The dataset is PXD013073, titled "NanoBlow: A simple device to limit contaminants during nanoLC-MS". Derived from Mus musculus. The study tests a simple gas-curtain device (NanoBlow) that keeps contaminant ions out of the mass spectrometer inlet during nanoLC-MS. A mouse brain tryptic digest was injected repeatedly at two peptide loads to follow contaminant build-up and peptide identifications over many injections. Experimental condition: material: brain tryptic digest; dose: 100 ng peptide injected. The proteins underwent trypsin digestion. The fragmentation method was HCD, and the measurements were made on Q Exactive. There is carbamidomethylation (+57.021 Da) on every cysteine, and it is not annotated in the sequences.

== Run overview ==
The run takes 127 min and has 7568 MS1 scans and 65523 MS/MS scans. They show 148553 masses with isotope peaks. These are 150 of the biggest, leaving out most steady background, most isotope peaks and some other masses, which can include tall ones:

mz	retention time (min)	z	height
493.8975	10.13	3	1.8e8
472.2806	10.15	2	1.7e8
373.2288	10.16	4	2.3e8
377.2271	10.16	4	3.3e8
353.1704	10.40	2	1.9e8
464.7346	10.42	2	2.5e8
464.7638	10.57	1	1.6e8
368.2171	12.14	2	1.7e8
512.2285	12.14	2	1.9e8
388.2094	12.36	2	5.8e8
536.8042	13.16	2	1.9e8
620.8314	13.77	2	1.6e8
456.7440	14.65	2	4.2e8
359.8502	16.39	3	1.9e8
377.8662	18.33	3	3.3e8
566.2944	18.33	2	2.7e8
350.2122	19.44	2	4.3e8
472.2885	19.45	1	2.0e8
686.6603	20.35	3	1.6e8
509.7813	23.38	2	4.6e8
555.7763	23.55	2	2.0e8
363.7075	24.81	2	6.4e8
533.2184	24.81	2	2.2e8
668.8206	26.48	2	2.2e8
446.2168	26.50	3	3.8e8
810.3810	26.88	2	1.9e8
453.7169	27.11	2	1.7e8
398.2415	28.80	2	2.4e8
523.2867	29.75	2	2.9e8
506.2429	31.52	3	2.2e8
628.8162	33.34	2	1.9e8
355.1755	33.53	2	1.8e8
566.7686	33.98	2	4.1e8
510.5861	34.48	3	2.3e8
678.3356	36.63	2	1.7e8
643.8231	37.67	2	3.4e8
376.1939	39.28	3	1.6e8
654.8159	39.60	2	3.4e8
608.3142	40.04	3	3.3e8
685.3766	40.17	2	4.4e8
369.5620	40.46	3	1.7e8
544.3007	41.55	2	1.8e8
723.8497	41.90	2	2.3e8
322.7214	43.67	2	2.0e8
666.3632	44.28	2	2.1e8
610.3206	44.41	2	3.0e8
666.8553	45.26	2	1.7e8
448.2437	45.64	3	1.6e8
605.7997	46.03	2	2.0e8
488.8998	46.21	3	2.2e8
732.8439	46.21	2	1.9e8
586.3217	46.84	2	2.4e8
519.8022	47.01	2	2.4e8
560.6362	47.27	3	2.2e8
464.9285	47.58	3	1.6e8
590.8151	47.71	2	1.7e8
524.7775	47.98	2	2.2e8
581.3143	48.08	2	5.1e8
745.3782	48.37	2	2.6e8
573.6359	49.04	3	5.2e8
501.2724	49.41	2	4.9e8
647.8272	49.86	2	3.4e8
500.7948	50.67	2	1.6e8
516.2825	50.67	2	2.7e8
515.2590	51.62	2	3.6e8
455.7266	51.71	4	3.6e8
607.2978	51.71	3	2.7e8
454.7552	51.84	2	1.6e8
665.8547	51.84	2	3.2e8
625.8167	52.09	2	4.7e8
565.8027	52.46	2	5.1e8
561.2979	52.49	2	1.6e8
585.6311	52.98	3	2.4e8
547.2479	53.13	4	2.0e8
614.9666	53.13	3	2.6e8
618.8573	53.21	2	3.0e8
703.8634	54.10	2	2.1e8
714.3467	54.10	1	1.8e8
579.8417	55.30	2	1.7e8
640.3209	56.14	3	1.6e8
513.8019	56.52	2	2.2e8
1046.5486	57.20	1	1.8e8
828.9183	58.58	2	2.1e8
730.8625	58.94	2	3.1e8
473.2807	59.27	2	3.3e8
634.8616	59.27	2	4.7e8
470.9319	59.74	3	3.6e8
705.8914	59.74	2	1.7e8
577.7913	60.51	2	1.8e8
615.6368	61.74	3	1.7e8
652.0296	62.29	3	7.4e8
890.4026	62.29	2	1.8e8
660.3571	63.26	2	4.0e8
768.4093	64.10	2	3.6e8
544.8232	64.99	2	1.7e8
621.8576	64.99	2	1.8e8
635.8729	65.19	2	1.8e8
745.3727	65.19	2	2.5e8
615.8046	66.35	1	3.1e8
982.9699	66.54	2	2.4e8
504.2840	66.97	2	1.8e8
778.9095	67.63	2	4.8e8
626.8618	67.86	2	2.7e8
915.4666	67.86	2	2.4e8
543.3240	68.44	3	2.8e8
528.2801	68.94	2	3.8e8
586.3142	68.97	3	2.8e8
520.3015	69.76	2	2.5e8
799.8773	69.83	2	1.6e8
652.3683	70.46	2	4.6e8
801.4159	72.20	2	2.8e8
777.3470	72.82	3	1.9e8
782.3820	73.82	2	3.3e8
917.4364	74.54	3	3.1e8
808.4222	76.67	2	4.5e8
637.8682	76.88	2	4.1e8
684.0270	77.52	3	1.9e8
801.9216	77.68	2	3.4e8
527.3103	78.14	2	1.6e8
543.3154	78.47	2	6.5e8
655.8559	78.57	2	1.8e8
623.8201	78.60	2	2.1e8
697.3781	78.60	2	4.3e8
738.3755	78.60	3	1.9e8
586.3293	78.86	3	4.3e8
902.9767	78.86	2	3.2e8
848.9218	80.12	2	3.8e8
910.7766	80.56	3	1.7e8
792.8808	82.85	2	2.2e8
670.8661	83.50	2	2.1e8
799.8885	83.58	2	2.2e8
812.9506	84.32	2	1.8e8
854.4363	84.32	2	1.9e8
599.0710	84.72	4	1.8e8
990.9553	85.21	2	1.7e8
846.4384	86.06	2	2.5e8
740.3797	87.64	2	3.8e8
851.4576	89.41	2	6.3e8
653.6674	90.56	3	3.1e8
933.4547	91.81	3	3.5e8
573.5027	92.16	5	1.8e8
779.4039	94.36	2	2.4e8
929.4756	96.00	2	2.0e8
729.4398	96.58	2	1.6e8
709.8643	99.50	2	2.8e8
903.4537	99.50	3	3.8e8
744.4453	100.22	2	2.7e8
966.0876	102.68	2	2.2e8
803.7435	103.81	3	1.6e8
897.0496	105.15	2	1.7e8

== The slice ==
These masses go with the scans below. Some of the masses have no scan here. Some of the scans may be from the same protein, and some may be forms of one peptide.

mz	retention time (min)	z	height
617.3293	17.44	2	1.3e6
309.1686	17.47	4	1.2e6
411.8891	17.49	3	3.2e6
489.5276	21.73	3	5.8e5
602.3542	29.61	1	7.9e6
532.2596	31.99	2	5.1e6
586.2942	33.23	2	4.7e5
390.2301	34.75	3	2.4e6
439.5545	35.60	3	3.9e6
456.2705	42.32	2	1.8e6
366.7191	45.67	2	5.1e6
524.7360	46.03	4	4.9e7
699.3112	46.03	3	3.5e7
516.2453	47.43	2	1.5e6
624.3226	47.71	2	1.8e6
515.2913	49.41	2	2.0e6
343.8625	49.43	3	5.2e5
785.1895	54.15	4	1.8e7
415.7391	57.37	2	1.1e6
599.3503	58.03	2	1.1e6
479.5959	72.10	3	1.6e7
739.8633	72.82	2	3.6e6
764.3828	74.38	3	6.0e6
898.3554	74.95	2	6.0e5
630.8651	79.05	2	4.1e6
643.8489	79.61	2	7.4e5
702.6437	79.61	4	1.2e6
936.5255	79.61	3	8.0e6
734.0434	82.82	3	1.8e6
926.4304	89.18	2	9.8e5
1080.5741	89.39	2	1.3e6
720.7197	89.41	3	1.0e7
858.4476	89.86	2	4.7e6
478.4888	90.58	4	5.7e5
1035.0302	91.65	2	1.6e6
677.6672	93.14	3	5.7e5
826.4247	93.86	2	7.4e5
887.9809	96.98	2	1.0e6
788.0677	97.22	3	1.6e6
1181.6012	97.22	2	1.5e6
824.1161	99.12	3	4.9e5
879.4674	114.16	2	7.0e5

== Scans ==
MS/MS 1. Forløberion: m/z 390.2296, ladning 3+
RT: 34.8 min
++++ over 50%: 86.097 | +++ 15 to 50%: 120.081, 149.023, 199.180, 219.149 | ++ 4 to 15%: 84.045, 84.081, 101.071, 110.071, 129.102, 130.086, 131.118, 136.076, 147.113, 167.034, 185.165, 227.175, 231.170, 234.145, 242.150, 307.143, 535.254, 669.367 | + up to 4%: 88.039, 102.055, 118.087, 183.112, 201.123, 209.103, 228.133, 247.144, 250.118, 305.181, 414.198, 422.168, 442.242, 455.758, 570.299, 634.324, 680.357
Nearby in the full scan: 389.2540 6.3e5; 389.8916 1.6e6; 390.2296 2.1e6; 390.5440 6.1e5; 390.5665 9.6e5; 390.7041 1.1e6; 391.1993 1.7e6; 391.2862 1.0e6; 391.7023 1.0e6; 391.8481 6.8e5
Peptide call: unassigned

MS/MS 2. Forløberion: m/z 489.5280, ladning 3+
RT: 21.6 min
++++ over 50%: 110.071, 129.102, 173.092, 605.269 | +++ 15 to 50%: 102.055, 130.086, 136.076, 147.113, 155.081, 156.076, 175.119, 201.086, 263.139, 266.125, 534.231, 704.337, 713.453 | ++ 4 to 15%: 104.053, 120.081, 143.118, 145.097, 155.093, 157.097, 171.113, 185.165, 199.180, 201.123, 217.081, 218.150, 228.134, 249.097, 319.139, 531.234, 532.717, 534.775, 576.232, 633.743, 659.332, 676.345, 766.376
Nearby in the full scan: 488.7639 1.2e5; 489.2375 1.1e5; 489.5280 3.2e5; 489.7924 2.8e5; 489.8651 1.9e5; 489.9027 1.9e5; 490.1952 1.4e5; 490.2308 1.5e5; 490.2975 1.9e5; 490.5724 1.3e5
Peptide call: AEDSGEYHCVYH [fairly high]
Peak identities: 102.055 is imm. E; 110.071 is imm. H; 136.076 is imm. Y; 156.076 is y_1; 173.092 is a_2; 201.086 is b_2; 319.139 is y_2; 532.717 is y_8²⁺; 576.232 is y_9²⁺; 633.743 is y_10²⁺

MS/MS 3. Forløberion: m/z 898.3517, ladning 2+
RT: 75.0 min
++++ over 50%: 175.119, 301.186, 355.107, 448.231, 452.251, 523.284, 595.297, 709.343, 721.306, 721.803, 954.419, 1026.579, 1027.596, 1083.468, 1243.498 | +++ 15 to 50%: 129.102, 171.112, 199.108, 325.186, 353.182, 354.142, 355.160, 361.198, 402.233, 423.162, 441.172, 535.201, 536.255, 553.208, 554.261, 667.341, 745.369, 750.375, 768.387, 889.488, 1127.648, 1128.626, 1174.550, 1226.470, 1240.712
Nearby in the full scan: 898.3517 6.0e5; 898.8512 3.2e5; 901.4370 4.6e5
Peptide call: CPN(-17.03)PTCENMNFSWR [medium]
Peak identities: 171.112 is internal PT-CO; 175.119 is y_1; 199.108 is internal PT; 355.107 is b_3; 361.198 is y_2; 448.231 is y_3; 535.201 is b_5-H2O; 553.208 is b_5; 595.297 is y_4; 709.343 is y_5; 721.306 is y_11²⁺; 721.803 is y_11²⁺ 13C; 954.419 is y_7; 1083.468 is y_8; 1226.470 is y_9-NH3; 1243.498 is y_9

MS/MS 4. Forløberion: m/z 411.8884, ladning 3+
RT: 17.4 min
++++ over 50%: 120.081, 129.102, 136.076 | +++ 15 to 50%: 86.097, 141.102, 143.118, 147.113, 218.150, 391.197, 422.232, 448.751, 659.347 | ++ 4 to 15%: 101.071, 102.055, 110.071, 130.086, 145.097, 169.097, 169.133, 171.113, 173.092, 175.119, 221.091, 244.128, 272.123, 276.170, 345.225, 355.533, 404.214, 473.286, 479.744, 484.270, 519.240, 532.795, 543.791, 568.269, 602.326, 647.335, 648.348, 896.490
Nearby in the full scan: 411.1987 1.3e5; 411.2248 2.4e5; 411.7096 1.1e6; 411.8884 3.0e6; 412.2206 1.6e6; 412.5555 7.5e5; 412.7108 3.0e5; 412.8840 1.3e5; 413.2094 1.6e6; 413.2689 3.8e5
Peptide call: FKDPVKDGEAK [high]
Peak identities: 102.055 is imm. E; 120.081 is imm. F; 129.102 is y_1-H2O; 130.086 is y_1-NH3; 147.113 is y_1; 218.150 is y_2; 276.170 is b_2; 391.197 is b_3; 404.214 is y_4; 422.232 is y_8²⁺; 479.744 is y_9²⁺; 519.240 is y_5; 543.791 is y_10²⁺; 647.335 is y_6

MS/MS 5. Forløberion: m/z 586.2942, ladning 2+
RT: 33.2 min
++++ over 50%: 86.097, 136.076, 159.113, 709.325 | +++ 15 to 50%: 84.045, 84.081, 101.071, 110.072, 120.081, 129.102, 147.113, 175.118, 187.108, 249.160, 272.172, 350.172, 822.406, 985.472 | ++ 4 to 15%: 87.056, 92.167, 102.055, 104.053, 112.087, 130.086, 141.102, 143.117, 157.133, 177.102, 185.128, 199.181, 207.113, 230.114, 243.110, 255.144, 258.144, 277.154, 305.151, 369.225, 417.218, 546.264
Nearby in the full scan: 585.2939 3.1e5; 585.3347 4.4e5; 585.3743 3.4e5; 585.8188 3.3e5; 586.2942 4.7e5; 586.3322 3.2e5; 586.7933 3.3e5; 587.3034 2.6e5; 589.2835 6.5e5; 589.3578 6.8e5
Peptide call: SVYIYENQR [high]
Peak identities: 84.045 is imm. E-H2O; 86.097 is imm. L/I; 87.056 is imm. N; 101.071 is imm. Q; 102.055 is imm. E; 112.087 is imm. R-NH3; 136.076 is imm. Y; 159.113 is a_2; 175.118 is y_1; 187.108 is b_2; 243.110 is internal NQ; 249.160 is internal YI-CO; 277.154 is internal YI; 350.172 is b_3; 417.218 is y_3; 546.264 is y_4; 709.325 is y_5; 822.406 is y_6; 985.472 is y_7

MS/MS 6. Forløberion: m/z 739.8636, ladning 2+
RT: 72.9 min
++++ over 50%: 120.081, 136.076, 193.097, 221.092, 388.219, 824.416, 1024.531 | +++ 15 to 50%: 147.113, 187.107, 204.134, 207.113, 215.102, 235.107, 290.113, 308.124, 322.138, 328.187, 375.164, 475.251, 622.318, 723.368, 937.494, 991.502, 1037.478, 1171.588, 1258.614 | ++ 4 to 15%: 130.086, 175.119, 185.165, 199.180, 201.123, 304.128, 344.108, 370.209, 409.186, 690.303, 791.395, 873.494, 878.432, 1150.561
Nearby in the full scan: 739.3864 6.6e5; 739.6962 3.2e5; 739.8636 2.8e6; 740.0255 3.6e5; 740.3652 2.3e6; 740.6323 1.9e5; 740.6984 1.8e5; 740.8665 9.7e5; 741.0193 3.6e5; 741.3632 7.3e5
Peptide call: GYSFSLTTFSPSGK [high]
Peak identities: 120.081 is imm. F; 130.086 is y_1-NH3; 136.076 is imm. Y; 147.113 is y_1; 187.107 is y_2-NH3; 193.097 is a_2; 201.123 is internal SL; 204.134 is y_2; 207.113 is internal SF-CO; 221.092 is b_2; 235.107 is internal SF; 290.113 is b_3-H2O; 304.128 is internal SFS-H2O; 308.124 is b_3; 322.138 is internal SFS; 370.209 is y_4-H2O; 388.219 is y_4; 475.251 is y_5; 622.318 is y_6; 723.368 is y_7; 824.416 is y_8; 937.494 is y_9; 1024.531 is y_10; 1171.588 is y_11

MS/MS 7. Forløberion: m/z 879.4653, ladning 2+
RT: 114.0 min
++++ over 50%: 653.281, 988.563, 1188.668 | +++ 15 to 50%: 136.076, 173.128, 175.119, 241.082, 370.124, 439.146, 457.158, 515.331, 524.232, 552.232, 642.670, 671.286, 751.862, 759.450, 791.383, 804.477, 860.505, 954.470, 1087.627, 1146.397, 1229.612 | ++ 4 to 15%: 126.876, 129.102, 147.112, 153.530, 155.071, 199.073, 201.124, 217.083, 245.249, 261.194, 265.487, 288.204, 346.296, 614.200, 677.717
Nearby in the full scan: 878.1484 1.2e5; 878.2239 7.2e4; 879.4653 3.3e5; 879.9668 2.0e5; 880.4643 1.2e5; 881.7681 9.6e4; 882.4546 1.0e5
Peptide call: (-17.03)-QEESITVQTMINILR [high]
Peak identities: 173.128 is internal SI-CO; 175.119 is y_1; 199.073 is internal ES-H2O; 201.124 is internal SI; 217.083 is internal ES; 241.082 is b_2; 288.204 is y_2; 370.124 is b_3; 439.146 is b_4-H2O; 457.158 is b_4; 515.331 is y_4; 552.232 is b_5-H2O; 653.281 is b_6-H2O; 671.286 is b_6; 759.450 is y_6; 860.505 is y_7; 988.563 is y_8; 1087.627 is y_9; 1188.668 is y_10

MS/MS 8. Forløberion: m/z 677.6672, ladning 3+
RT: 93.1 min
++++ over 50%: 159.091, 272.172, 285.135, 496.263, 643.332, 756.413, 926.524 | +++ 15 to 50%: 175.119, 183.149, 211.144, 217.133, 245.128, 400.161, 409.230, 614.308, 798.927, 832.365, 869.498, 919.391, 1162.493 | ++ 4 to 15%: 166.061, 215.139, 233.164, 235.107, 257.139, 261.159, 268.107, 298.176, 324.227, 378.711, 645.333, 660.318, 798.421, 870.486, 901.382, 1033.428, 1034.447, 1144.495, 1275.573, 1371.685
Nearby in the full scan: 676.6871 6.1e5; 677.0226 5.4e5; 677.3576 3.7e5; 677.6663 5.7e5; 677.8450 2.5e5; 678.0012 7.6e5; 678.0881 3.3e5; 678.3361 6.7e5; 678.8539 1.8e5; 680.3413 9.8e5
Peptide call: FHDFLGDSWGILFSHPR [high]
Peak identities: 159.091 is imm. W; 175.119 is y_1; 233.164 is internal FL-CO; 235.107 is internal FS; 257.139 is a_2; 261.159 is internal FL; 272.172 is y_2; 285.135 is b_2; 378.711 is y_6²⁺; 400.161 is b_3; 409.230 is y_3; 496.263 is y_4; 643.332 is y_5; 660.318 is b_5; 756.413 is y_6; 832.365 is b_7; 869.498 is y_7; 901.382 is b_8-H2O; 919.391 is b_8; 926.524 is y_8; 1144.495 is b_10-H2O; 1162.493 is b_10; 1275.573 is b_11; 1371.685 is y_12

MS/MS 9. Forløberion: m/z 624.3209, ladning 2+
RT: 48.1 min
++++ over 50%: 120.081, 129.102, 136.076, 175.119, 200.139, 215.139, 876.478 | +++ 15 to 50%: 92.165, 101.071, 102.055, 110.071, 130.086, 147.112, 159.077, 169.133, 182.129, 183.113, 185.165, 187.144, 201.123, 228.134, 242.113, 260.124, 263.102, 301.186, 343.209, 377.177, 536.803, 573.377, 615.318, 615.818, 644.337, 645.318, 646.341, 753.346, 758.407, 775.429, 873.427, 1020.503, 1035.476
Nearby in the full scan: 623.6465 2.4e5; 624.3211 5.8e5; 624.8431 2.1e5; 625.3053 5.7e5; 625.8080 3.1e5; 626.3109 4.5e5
Peptide call: QVFDLSQEGPK [high]
Peak identities: 101.071 is a_1; 102.055 is imm. E; 120.081 is imm. F; 129.102 is y_1-H2O; 130.086 is y_1-NH3; 147.112 is y_1; 200.139 is a_2; 228.134 is b_2; 301.186 is y_3; 615.318 is parent-H2O²⁺; 615.818 is parent-H2O²⁺ 13C; 645.318 is y_6; 758.407 is y_7; 873.427 is y_8; 1020.503 is y_9

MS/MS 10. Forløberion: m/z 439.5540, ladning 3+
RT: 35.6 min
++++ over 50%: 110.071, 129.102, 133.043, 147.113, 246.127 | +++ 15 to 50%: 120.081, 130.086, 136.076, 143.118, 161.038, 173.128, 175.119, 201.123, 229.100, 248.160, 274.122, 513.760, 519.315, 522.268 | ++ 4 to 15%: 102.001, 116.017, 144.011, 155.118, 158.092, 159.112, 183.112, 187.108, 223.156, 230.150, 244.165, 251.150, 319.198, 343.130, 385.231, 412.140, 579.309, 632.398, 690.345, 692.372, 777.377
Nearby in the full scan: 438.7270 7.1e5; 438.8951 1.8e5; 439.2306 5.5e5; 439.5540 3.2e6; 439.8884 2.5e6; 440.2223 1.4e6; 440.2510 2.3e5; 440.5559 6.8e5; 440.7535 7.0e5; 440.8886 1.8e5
Peptide call: CICNHLSLATK [high]
Peak identities: 110.071 is imm. H; 129.102 is y_1-H2O; 130.086 is y_1-NH3; 133.043 is a_1; 147.113 is y_1; 173.128 is internal LS-CO; 183.112 is internal LS-H2O; 201.123 is internal LS; 223.156 is internal HL-CO; 230.150 is y_2-H2O; 246.127 is a_2; 248.160 is y_2; 251.150 is internal HL; 274.122 is b_2; 319.198 is y_3; 343.130 is b_5²⁺; 385.231 is y_7²⁺; 412.140 is internal CNH; 513.760 is y_9-NH3²⁺; 519.315 is y_5; 522.268 is y_9²⁺; 632.398 is y_6

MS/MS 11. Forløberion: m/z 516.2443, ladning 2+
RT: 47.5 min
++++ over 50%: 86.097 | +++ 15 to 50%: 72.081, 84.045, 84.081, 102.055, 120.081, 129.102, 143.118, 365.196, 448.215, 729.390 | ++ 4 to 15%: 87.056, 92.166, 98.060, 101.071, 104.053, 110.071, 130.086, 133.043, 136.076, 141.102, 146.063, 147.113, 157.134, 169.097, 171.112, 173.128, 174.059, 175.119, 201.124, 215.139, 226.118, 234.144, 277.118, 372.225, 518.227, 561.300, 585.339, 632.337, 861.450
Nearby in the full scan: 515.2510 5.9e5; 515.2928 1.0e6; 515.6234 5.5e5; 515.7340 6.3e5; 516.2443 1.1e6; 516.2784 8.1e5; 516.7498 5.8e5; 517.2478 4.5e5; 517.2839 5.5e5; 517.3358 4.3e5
Peptide call: (+42.01)-MEPALGSER [high]
Peak identities: 84.045 is imm. E-H2O; 86.097 is imm. L/I; 102.055 is imm. E; 104.053 is imm. M; 146.063 is a_1; 174.059 is b_1; 175.119 is y_1; 365.196 is y_7²⁺; 448.215 is y_4; 561.300 is y_5; 632.337 is y_6; 729.390 is y_7

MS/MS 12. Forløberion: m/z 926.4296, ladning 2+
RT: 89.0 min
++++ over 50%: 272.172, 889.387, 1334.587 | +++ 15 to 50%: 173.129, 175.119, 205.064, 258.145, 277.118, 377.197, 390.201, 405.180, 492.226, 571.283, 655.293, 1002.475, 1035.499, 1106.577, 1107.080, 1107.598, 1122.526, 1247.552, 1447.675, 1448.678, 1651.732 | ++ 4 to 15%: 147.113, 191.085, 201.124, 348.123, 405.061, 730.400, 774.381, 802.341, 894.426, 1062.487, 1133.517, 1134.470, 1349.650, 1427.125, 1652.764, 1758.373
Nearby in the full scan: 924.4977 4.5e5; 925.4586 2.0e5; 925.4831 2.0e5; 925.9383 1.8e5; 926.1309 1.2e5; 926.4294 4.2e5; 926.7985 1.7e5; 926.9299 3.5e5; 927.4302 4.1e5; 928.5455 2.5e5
Peptide call: TVGM(+15.99)LSNMISFYDMAR [high]
Peak identities: 173.129 is a_2; 175.119 is y_1; 201.124 is b_2; 205.064 is internal GM(+15.99); 258.145 is b_3; 377.197 is y_3; 405.180 is b_4; 492.226 is y_4; 655.293 is y_5; 889.387 is y_7; 894.426 is parent-CH4SO²⁺; 1002.475 is y_8; 1133.517 is y_9; 1247.552 is y_10; 1334.587 is y_11; 1447.675 is y_12; 1448.678 is y_12 13C; 1651.732 is y_14

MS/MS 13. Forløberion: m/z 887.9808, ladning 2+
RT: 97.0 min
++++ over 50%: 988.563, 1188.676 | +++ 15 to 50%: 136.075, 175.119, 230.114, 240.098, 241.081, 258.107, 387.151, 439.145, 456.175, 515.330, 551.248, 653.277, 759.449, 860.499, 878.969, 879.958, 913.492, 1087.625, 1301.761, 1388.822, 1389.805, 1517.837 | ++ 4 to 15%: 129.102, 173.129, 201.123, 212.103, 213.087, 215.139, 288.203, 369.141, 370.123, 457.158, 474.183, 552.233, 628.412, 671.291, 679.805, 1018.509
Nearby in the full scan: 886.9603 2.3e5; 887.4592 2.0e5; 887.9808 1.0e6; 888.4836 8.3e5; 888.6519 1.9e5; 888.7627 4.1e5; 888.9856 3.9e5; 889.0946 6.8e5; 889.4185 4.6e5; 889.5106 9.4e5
Relative to scan 7, this peptide measures about 17.03 Da heavier. Shared peaks include scan 7's y_1, y_2, y_4, y_6, y_7, y_8, y_9 and y_10. Moved by the same mass: scan 7's b_2 to 258.107, b_3 to 387.151, b_4 to 474.183.
Peptide call: QEESITVQTMINILR [high]
Peak identities: 173.129 is internal SI-CO; 175.119 is y_1; 201.123 is internal SI; 215.139 is internal IT; 230.114 is a_2; 240.098 is b_2-H2O; 241.081 is b_2-NH3; 258.107 is b_2; 288.203 is y_2; 369.141 is b_3-H2O; 370.123 is b_3-NH3; 387.151 is b_3; 456.175 is b_4-H2O; 457.158 is b_4-NH3; 474.183 is b_4; 515.330 is y_4; 628.412 is y_5; 671.291 is b_6-NH3; 759.449 is y_6; 860.499 is y_7; 878.969 is parent-H2O²⁺; 988.563 is y_8; 1087.625 is y_9; 1188.676 is y_10; 1301.761 is y_11; 1517.837 is y_13

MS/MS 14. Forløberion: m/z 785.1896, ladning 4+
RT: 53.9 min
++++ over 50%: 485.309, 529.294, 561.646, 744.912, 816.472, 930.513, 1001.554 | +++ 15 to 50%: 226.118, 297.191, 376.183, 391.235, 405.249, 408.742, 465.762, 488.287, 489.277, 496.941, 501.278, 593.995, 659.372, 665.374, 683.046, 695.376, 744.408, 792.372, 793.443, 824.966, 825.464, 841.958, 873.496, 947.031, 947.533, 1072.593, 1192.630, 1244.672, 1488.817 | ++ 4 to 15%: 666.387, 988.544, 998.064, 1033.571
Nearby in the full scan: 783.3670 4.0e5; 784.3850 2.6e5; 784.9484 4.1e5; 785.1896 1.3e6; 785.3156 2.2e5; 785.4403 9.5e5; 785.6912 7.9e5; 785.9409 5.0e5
Peptide call: PAKPQLAQKPSQDVPPPITAAAGGPPHPQLK selected as M+1 [fairly high]
Peak identities: 226.118 is internal PQ; 297.191 is b_3; 391.235 is internal VPPP; 405.249 is internal PPPI; 408.742 is y_7²⁺; 465.762 is y_9²⁺; 485.309 is y_4; 496.941 is b_14³⁺; 501.278 is y_10²⁺; 529.294 is b_15³⁺; 561.646 is b_16³⁺; 593.995 is b_17³⁺; 665.374 is b_19³⁺; 695.376 is b_13²⁺; 744.912 is b_14²⁺; 793.443 is b_15²⁺; 816.472 is y_7; 824.966 is y_17²⁺; 825.464 is y_17²⁺ 13C; 841.958 is b_16²⁺; 873.496 is y_8; 930.513 is y_9; 947.031 is b_18²⁺; 947.533 is y_28³⁺; 988.544 is b_19-H2O²⁺; 1001.554 is y_10; 1072.593 is y_11; 1244.672 is y_13; 1488.817 is b_14

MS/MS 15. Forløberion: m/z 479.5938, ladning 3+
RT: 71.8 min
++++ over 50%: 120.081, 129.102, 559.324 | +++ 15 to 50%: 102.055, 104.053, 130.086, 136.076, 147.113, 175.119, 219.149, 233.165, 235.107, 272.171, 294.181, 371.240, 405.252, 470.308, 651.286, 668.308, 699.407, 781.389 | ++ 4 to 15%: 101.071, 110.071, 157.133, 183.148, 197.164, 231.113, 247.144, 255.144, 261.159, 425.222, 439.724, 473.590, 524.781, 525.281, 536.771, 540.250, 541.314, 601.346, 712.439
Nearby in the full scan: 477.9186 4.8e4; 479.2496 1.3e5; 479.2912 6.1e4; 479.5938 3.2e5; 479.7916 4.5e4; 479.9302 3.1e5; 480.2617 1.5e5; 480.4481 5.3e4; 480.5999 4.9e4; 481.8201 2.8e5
Peptide call: KYLPGPLQDMFK [high]
Peak identities: 101.071 is imm. Q; 104.053 is imm. M; 120.081 is imm. F; 129.102 is y_1-H2O; 130.086 is y_1-NH3; 136.076 is imm. Y; 147.113 is y_1; 294.181 is y_2; 405.252 is b_3; 425.222 is y_3; 439.724 is y_7²⁺; 473.590 is parent-H2O³⁺; 540.250 is y_4; 541.314 is b_5-H2O; 559.324 is b_5; 651.286 is y_5-NH3; 668.308 is y_5; 781.389 is y_6

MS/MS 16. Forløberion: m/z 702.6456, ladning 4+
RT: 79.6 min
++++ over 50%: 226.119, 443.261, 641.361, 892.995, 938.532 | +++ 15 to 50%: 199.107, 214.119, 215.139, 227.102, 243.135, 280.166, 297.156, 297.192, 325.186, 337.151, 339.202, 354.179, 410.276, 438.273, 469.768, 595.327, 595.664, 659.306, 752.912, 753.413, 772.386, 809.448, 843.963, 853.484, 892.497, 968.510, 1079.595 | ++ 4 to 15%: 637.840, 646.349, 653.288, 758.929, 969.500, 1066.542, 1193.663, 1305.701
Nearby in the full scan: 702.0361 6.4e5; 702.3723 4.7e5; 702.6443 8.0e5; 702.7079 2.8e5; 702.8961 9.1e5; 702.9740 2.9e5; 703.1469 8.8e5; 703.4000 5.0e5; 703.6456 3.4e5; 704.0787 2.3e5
Peptide call: GPAVLPEPLKPQAAFPQQPSLPTPAQK [fairly high]
Peak identities: 226.119 is b_3; 297.156 is internal PQA; 297.192 is a_4; 325.186 is b_4; 354.179 is internal PQQ; 410.276 is a_5; 438.273 is b_5; 443.261 is y_4; 469.768 is y_9²⁺; 637.840 is y_12-NH3²⁺; 641.361 is y_6; 646.349 is y_12²⁺; 758.929 is b_15²⁺; 938.532 is y_9

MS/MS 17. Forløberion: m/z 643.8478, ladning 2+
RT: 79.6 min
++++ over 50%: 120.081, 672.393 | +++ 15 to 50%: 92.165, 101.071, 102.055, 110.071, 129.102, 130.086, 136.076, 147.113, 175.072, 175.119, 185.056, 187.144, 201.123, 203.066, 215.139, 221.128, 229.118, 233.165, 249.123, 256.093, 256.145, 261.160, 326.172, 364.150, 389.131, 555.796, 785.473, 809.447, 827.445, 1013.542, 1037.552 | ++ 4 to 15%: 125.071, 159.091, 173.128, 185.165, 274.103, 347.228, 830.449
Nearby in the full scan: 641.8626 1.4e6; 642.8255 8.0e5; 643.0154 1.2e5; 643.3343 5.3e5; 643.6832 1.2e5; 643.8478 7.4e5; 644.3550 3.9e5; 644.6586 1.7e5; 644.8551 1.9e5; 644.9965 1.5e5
Peptide call: DSADLLPLDSLK [high]
Peak identities: 129.102 is y_1-H2O; 130.086 is y_1-NH3; 147.113 is y_1; 175.072 is a_2; 185.056 is b_2-H2O; 203.066 is b_2; 256.093 is b_3-H2O; 274.103 is b_3; 326.172 is internal PLD; 347.228 is y_3; 389.131 is b_4; 672.393 is y_6; 785.473 is y_7

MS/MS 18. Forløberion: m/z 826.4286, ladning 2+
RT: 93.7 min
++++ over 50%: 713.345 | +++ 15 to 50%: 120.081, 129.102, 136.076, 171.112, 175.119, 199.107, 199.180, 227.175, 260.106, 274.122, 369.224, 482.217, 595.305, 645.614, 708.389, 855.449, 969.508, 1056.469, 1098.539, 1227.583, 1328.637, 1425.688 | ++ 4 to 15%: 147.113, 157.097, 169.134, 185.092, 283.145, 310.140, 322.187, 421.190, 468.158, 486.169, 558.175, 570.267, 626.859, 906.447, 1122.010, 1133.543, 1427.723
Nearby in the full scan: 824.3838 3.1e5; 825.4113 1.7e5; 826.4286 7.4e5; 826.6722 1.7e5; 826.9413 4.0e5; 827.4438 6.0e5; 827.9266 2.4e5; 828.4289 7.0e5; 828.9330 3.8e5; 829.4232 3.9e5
Peptide call: ILPTEENFLLCFR [high]
Peak identities: 120.081 is imm. F; 171.112 is internal PT-CO; 175.119 is y_1; 199.107 is internal PT; 199.180 is a_2; 227.175 is b_2; 274.122 is internal LC; 322.187 is y_2; 421.190 is internal LCF; 482.217 is y_3; 595.305 is y_4; 708.389 is y_5; 713.345 is y_11²⁺; 855.449 is y_6; 969.508 is y_7; 1098.539 is y_8; 1227.583 is y_9; 1328.637 is y_10; 1425.688 is y_11

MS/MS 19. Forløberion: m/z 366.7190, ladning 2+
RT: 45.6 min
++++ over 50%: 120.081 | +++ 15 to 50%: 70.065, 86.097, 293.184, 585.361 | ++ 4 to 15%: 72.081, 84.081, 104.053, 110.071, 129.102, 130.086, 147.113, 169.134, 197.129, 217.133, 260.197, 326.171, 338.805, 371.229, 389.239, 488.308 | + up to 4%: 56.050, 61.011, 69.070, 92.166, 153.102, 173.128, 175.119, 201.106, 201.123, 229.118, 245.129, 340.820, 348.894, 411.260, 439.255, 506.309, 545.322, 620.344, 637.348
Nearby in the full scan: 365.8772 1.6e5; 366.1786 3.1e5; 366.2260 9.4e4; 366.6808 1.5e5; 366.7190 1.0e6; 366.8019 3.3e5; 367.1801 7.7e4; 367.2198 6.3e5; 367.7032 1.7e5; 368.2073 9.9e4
Peptide call: SAGKELK [fairly high]
Peak identities: 84.081 is imm. K-NH3; 86.097 is imm. L/I; 129.102 is y_1-H2O; 130.086 is y_1-NH3; 147.113 is y_1; 260.197 is y_2; 371.229 is y_3-H2O; 389.239 is y_3

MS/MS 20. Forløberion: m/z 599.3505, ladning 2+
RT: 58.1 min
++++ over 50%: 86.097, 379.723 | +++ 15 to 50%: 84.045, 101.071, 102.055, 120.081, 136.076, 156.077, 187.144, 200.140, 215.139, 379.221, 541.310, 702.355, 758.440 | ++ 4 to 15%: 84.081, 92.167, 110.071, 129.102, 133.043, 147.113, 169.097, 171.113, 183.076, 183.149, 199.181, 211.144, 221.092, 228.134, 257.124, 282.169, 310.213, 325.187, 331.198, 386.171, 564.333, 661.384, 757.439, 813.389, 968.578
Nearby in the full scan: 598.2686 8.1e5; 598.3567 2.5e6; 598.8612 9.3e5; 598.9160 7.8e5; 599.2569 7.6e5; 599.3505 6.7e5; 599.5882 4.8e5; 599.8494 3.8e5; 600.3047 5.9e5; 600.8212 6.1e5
Peptide call: VAAPAVLNDISK [very low]
Peak identities: 84.081 is imm. K-NH3; 86.097 is imm. L/I; 129.102 is y_1-H2O; 147.113 is y_1; 171.113 is b_2

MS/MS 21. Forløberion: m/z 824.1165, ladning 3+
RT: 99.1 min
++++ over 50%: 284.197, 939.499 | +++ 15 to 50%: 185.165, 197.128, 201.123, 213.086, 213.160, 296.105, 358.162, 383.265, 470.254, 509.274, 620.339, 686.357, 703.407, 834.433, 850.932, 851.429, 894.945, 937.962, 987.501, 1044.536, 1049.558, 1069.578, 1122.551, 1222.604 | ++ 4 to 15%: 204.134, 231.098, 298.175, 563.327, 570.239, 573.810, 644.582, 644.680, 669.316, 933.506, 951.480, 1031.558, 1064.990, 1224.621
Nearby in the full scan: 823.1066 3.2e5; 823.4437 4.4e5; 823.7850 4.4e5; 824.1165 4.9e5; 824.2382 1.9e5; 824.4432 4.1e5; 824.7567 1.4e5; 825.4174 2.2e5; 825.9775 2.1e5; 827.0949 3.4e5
Peptide call: GLIVIVSSPGGLQHMFNVPYGVGK selected as M+1 [low]; else GLIVIVSSPGGLQHMFN(+0.98)VPYGVGK [very low]
Either deamidation, or the instrument picked a heavier isotope.
Peak identities (first sequence): 204.134 is y_2; 284.197 is b_3; 383.265 is b_4; 620.339 is y_6; 850.932 is y_16²⁺; 851.429 is y_16²⁺ 13C; 937.962 is y_18²⁺; 987.501 is y_19²⁺

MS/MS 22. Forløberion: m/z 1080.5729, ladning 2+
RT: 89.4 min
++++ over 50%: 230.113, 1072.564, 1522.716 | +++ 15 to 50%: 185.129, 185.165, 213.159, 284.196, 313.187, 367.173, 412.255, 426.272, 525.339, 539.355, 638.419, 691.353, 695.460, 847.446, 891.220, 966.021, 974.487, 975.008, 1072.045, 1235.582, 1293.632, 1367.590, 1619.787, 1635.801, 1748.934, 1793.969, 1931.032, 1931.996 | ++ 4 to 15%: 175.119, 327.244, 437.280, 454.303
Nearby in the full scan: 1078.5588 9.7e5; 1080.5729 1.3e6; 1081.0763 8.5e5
Peptide call: VLAQLLGMVCEVRPQVHPN [high]
Peak identities: 185.129 is internal LA; 185.165 is a_2; 213.159 is b_2; 230.113 is y_2; 284.196 is b_3; 313.187 is internal LAQ; 367.173 is y_3; 412.255 is b_4; 426.272 is internal LAQL; 525.339 is b_5; 638.419 is b_6; 691.353 is y_6; 847.446 is y_7; 966.021 is b_17²⁺; 974.487 is y_17²⁺; 1072.045 is parent-NH3²⁺; 1235.582 is y_10; 1522.716 is y_13; 1635.801 is y_14; 1793.969 is b_16; 1931.032 is b_17

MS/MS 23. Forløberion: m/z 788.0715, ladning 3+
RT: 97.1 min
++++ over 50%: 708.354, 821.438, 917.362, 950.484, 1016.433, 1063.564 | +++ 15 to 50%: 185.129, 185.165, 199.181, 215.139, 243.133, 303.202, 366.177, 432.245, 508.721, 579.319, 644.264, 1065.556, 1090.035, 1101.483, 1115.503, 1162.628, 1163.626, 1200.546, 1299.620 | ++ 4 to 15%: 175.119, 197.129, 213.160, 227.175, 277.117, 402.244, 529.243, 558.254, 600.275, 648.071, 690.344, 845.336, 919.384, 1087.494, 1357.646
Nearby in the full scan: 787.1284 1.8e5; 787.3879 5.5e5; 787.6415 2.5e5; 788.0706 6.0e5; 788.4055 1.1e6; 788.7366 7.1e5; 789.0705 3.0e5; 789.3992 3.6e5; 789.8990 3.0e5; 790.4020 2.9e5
Peptide call: IAPPGNYDASDVVLELEFEGVK [fairly high]
Peak identities: 185.129 is b_2; 185.165 is internal VL-CO; 213.160 is internal VL; 215.139 is internal LE-CO; 243.133 is internal LE; 277.117 is internal EF; 303.202 is y_3; 366.177 is internal PPGN; 432.245 is y_4; 529.243 is internal PPGNY; 579.319 is y_5; 644.264 is internal PPGNYD; 690.344 is y_6-H2O; 708.354 is y_6; 821.438 is y_7; 950.484 is y_8; 1063.564 is y_9; 1101.483 is b_11; 1162.628 is y_10; 1163.626 is y_10 13C; 1200.546 is b_12; 1299.620 is b_13

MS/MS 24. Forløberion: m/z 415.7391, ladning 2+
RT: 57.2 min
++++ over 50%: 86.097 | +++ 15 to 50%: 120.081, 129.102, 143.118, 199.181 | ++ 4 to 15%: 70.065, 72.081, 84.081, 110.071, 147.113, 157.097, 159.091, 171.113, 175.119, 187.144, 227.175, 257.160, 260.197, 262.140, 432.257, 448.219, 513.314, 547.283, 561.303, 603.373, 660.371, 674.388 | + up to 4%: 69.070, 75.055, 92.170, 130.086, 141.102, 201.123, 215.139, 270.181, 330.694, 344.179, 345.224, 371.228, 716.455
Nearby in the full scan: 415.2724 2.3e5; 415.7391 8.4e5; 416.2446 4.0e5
Peptide call: IGVELSGR [low]
Peak identities: 72.081 is imm. V; 86.097 is imm. L/I; 129.102 is internal GV-CO; 143.118 is a_2; 157.097 is internal GV; 171.113 is b_2; 175.119 is y_1; 201.123 is internal LS; 270.181 is b_3; 432.257 is y_4; 561.303 is y_5; 660.371 is y_6

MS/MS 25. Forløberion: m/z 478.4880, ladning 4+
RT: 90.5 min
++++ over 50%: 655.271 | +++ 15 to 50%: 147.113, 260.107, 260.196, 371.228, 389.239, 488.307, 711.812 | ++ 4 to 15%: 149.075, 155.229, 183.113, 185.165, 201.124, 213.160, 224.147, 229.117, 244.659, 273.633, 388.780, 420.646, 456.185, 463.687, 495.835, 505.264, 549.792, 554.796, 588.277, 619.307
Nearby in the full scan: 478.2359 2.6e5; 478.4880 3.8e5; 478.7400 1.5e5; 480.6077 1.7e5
Peptide call: M(+15.99)QQQLDEYQELLDIK selected as M+1 [low]
Peak identities: 147.113 is y_1; 244.659 is y_4²⁺; 260.196 is y_2; 488.307 is y_4

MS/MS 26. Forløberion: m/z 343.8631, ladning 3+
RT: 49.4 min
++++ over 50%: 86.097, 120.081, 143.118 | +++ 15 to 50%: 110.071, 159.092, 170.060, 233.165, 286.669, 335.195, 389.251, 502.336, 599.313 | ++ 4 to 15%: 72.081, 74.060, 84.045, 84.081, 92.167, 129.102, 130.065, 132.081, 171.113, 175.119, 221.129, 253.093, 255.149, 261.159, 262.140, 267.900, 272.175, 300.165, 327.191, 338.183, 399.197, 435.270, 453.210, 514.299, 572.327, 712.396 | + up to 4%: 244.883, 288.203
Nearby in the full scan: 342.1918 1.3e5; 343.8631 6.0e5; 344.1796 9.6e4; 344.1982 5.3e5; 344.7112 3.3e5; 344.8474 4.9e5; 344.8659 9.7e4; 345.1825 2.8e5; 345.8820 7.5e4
Peptide call: GLFISIHDK [high]
Peak identities: 74.060 is y_1²⁺; 84.081 is imm. K-NH3; 86.097 is imm. L/I; 110.071 is imm. H; 120.081 is imm. F; 129.102 is y_1-H2O; 143.118 is a_2; 171.113 is b_2; 233.165 is internal LF-CO; 253.093 is internal HD; 261.159 is internal LF; 262.140 is y_2; 300.165 is y_5²⁺; 338.183 is parent-NH3³⁺; 399.197 is y_3; 453.210 is internal SIHD; 599.313 is y_5; 712.396 is y_6

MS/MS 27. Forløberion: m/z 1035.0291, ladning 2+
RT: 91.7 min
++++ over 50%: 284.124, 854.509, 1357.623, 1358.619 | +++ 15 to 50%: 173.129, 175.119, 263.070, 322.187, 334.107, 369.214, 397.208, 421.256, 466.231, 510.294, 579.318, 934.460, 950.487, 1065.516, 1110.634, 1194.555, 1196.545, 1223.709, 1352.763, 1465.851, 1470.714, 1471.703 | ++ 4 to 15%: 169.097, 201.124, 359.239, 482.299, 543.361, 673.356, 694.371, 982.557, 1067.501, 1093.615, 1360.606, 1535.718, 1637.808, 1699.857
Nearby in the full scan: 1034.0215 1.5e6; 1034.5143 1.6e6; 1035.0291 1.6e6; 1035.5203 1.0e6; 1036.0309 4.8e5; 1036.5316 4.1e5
Peptide call: GCTGDLLEIQQPVDLAALR [fairly high]
Peak identities: 175.119 is y_1; 359.239 is y_3; 543.361 is y_5; 854.509 is y_8; 982.557 is y_9; 1093.615 is y_10-NH3; 1110.634 is y_10; 1223.709 is y_11; 1352.763 is y_12; 1465.851 is y_13

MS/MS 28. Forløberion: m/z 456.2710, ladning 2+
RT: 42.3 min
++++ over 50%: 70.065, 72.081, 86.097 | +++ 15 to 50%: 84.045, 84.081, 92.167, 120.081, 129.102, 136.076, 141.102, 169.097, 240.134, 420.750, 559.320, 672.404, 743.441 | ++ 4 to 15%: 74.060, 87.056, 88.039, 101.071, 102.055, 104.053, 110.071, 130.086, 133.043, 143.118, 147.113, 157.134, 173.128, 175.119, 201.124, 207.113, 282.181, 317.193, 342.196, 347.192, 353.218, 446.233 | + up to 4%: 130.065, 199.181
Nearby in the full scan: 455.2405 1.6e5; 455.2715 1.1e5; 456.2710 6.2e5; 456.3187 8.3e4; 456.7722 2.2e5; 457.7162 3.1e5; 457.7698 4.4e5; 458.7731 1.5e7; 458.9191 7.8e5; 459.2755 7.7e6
Peptide call: APALLEAAR [high]
Peak identities: 70.065 is imm. P; 84.045 is imm. E-H2O; 86.097 is imm. L/I; 102.055 is imm. E; 141.102 is a_2; 169.097 is b_2; 175.119 is y_1; 240.134 is b_3; 282.181 is internal PAL; 317.193 is y_3; 353.218 is b_4; 420.750 is y_8²⁺; 446.233 is y_4; 559.320 is y_5; 672.404 is y_6; 743.441 is y_7

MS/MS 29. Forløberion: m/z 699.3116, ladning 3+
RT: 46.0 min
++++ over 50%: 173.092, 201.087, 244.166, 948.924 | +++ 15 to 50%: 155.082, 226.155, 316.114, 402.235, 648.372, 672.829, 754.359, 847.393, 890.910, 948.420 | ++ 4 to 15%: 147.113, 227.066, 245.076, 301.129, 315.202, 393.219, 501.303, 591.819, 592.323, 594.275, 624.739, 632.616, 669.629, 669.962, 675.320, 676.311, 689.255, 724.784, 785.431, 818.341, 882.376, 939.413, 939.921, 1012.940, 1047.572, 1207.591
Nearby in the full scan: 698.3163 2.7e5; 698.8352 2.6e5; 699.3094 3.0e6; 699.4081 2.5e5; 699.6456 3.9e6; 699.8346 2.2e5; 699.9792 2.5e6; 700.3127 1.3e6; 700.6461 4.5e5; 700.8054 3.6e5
Against scan 2, this peptide measures about 629.35 Da heavier. The peaks in common include that scan's b_2. Moved by the same mass, divided by the ion's charge: that scan's y_1 to 785.431 (y_7 here), y_8²⁺ to 847.393 (y_14²⁺ here), y_9²⁺ to 890.910 (y_15²⁺ here), y_10²⁺ to 948.420 (y_16²⁺ here).
Peptide call: AEDSGEYHCVYHFVSAPK [high]
Peak identities: 147.113 is y_1; 173.092 is a_2; 201.087 is b_2; 226.155 is y_2-H2O; 227.066 is internal ED-H2O; 244.166 is y_2; 245.076 is internal ED; 301.129 is internal YH; 315.202 is y_3; 316.114 is b_3; 393.219 is y_7²⁺; 402.235 is y_4; 501.303 is y_5; 594.275 is y_15³⁺; 632.616 is y_16³⁺; 648.372 is y_6; 672.829 is y_11²⁺; 724.784 is b_12²⁺; 754.359 is y_12²⁺; 785.431 is y_7; 847.393 is y_14²⁺; 890.910 is y_15²⁺; 939.413 is y_16-H2O²⁺; 939.921 is y_16-H2O²⁺ 13C; 948.420 is y_16²⁺; 948.924 is y_16²⁺ 13C; 1012.940 is y_17²⁺; 1047.572 is y_9; 1207.591 is y_10

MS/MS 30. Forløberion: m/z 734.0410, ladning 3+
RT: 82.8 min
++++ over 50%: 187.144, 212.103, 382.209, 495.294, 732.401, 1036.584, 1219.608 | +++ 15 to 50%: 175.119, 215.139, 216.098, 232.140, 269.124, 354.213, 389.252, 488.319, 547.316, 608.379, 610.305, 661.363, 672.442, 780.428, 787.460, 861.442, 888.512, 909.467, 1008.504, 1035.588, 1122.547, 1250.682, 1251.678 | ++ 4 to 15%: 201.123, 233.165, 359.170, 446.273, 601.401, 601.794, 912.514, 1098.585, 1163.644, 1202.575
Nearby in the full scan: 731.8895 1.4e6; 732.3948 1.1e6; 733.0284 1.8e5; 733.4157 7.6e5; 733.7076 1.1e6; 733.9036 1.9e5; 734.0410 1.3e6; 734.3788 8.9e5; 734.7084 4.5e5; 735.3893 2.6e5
Peptide call: unknown

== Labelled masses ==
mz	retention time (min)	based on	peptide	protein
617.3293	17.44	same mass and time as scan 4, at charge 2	FKDPVKDGEAK	Atp6v1a
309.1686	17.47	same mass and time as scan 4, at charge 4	FKDPVKDGEAK	Atp6v1a
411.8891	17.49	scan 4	FKDPVKDGEAK	Atp6v1a
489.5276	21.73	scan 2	AEDSGEYHCVYH	Nptn
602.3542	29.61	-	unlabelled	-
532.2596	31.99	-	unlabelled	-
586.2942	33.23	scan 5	SVYIYENQR	Tecpr1
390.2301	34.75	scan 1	unlabelled	-
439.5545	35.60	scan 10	CICNHLSLATK	Scrn1
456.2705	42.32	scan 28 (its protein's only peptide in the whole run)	APALLEAAR	Pgbd5 (rests on one peptide)
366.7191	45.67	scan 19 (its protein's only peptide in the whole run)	SAGKELK	Cdc6 (rests on one peptide)
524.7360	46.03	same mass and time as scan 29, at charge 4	AEDSGEYHCVYHFVSAPK	Nptn
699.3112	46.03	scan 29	AEDSGEYHCVYHFVSAPK	Nptn
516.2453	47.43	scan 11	(+42.01)-MEPALGSER	Tmem163
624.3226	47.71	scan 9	QVFDLSQEGPK	Dgki
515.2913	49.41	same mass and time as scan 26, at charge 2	GLFISIHDK	Me1
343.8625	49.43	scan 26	GLFISIHDK	Me1
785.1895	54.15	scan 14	PAKPQLAQKPSQDVPPPITAAAGGPPHPQLK selected as M+1	-
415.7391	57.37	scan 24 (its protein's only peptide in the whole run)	IGVELSGR (uncertain)	Apob, if the peptide is right (rests on one peptide)
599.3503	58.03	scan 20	VAAPAVLNDISK (only a guess)	Prrc2c, if the peptide is right
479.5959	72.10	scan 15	KYLPGPLQDMFK	Cplx2 (or a close relative)
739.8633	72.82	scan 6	GYSFSLTTFSPSGK	Psma2
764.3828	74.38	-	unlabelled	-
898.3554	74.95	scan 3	CPN(-17.03)PTCENMNFSWR (uncertain)	Fus, if the peptide is right
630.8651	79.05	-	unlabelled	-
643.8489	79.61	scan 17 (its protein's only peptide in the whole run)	DSADLLPLDSLK	Nrip2 (rests on one peptide)
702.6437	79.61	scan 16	GPAVLPEPLKPQAAFPQQPSLPTPAQK	Synj1
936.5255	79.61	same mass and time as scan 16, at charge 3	GPAVLPEPLKPQAAFPQQPSLPTPAQK	Synj1
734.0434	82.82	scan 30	unlabelled	-
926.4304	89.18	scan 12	TVGM(+15.99)LSNMISFYDMAR	Atp6v1a
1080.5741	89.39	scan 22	VLAQLLGMVCEVRPQVHPN	Atp6v1g2
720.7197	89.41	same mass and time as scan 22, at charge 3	VLAQLLGMVCEVRPQVHPN	Atp6v1g2
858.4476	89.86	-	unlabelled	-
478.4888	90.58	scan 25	M(+15.99)QQQLDEYQELLDIK selected as M+1 (uncertain)	Lmna, if the peptide is right
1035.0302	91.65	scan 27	GCTGDLLEIQQPVDLAALR	Oplah
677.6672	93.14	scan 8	FHDFLGDSWGILFSHPR	Prdx6
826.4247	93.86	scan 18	ILPTEENFLLCFR	Calb2
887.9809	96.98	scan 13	QEESITVQTMINILR	Scrn1
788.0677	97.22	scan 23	IAPPGNYDASDVVLELEFEGVK	Atp6v1a
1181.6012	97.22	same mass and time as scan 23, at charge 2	IAPPGNYDASDVVLELEFEGVK	Atp6v1a
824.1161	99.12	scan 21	GLIVIVSSPGGLQHMFNVPYGVGK selected as M+1 (uncertain)	Dhrs1
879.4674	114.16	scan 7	(-17.03)-QEESITVQTMINILR	Scrn1

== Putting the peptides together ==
- Scans 2 and 29: 2 peptides of Neuroplastin (Nptn, P97300). These scans cover residues 209-226 of its 397 residues.
- Scans 4, 12 and 23: 3 peptides of V-type proton ATPase catalytic subunit A (Atp6v1a, P50516). These scans cover residues 179-200, 537-552 and 586-596 of its 617 residues.
- Scans 7, 10 and 13: 2 peptides of Secernin-1 (Scrn1, Q9CZC8). These scans cover residues 186-196 and 245-259 of its 414 residues.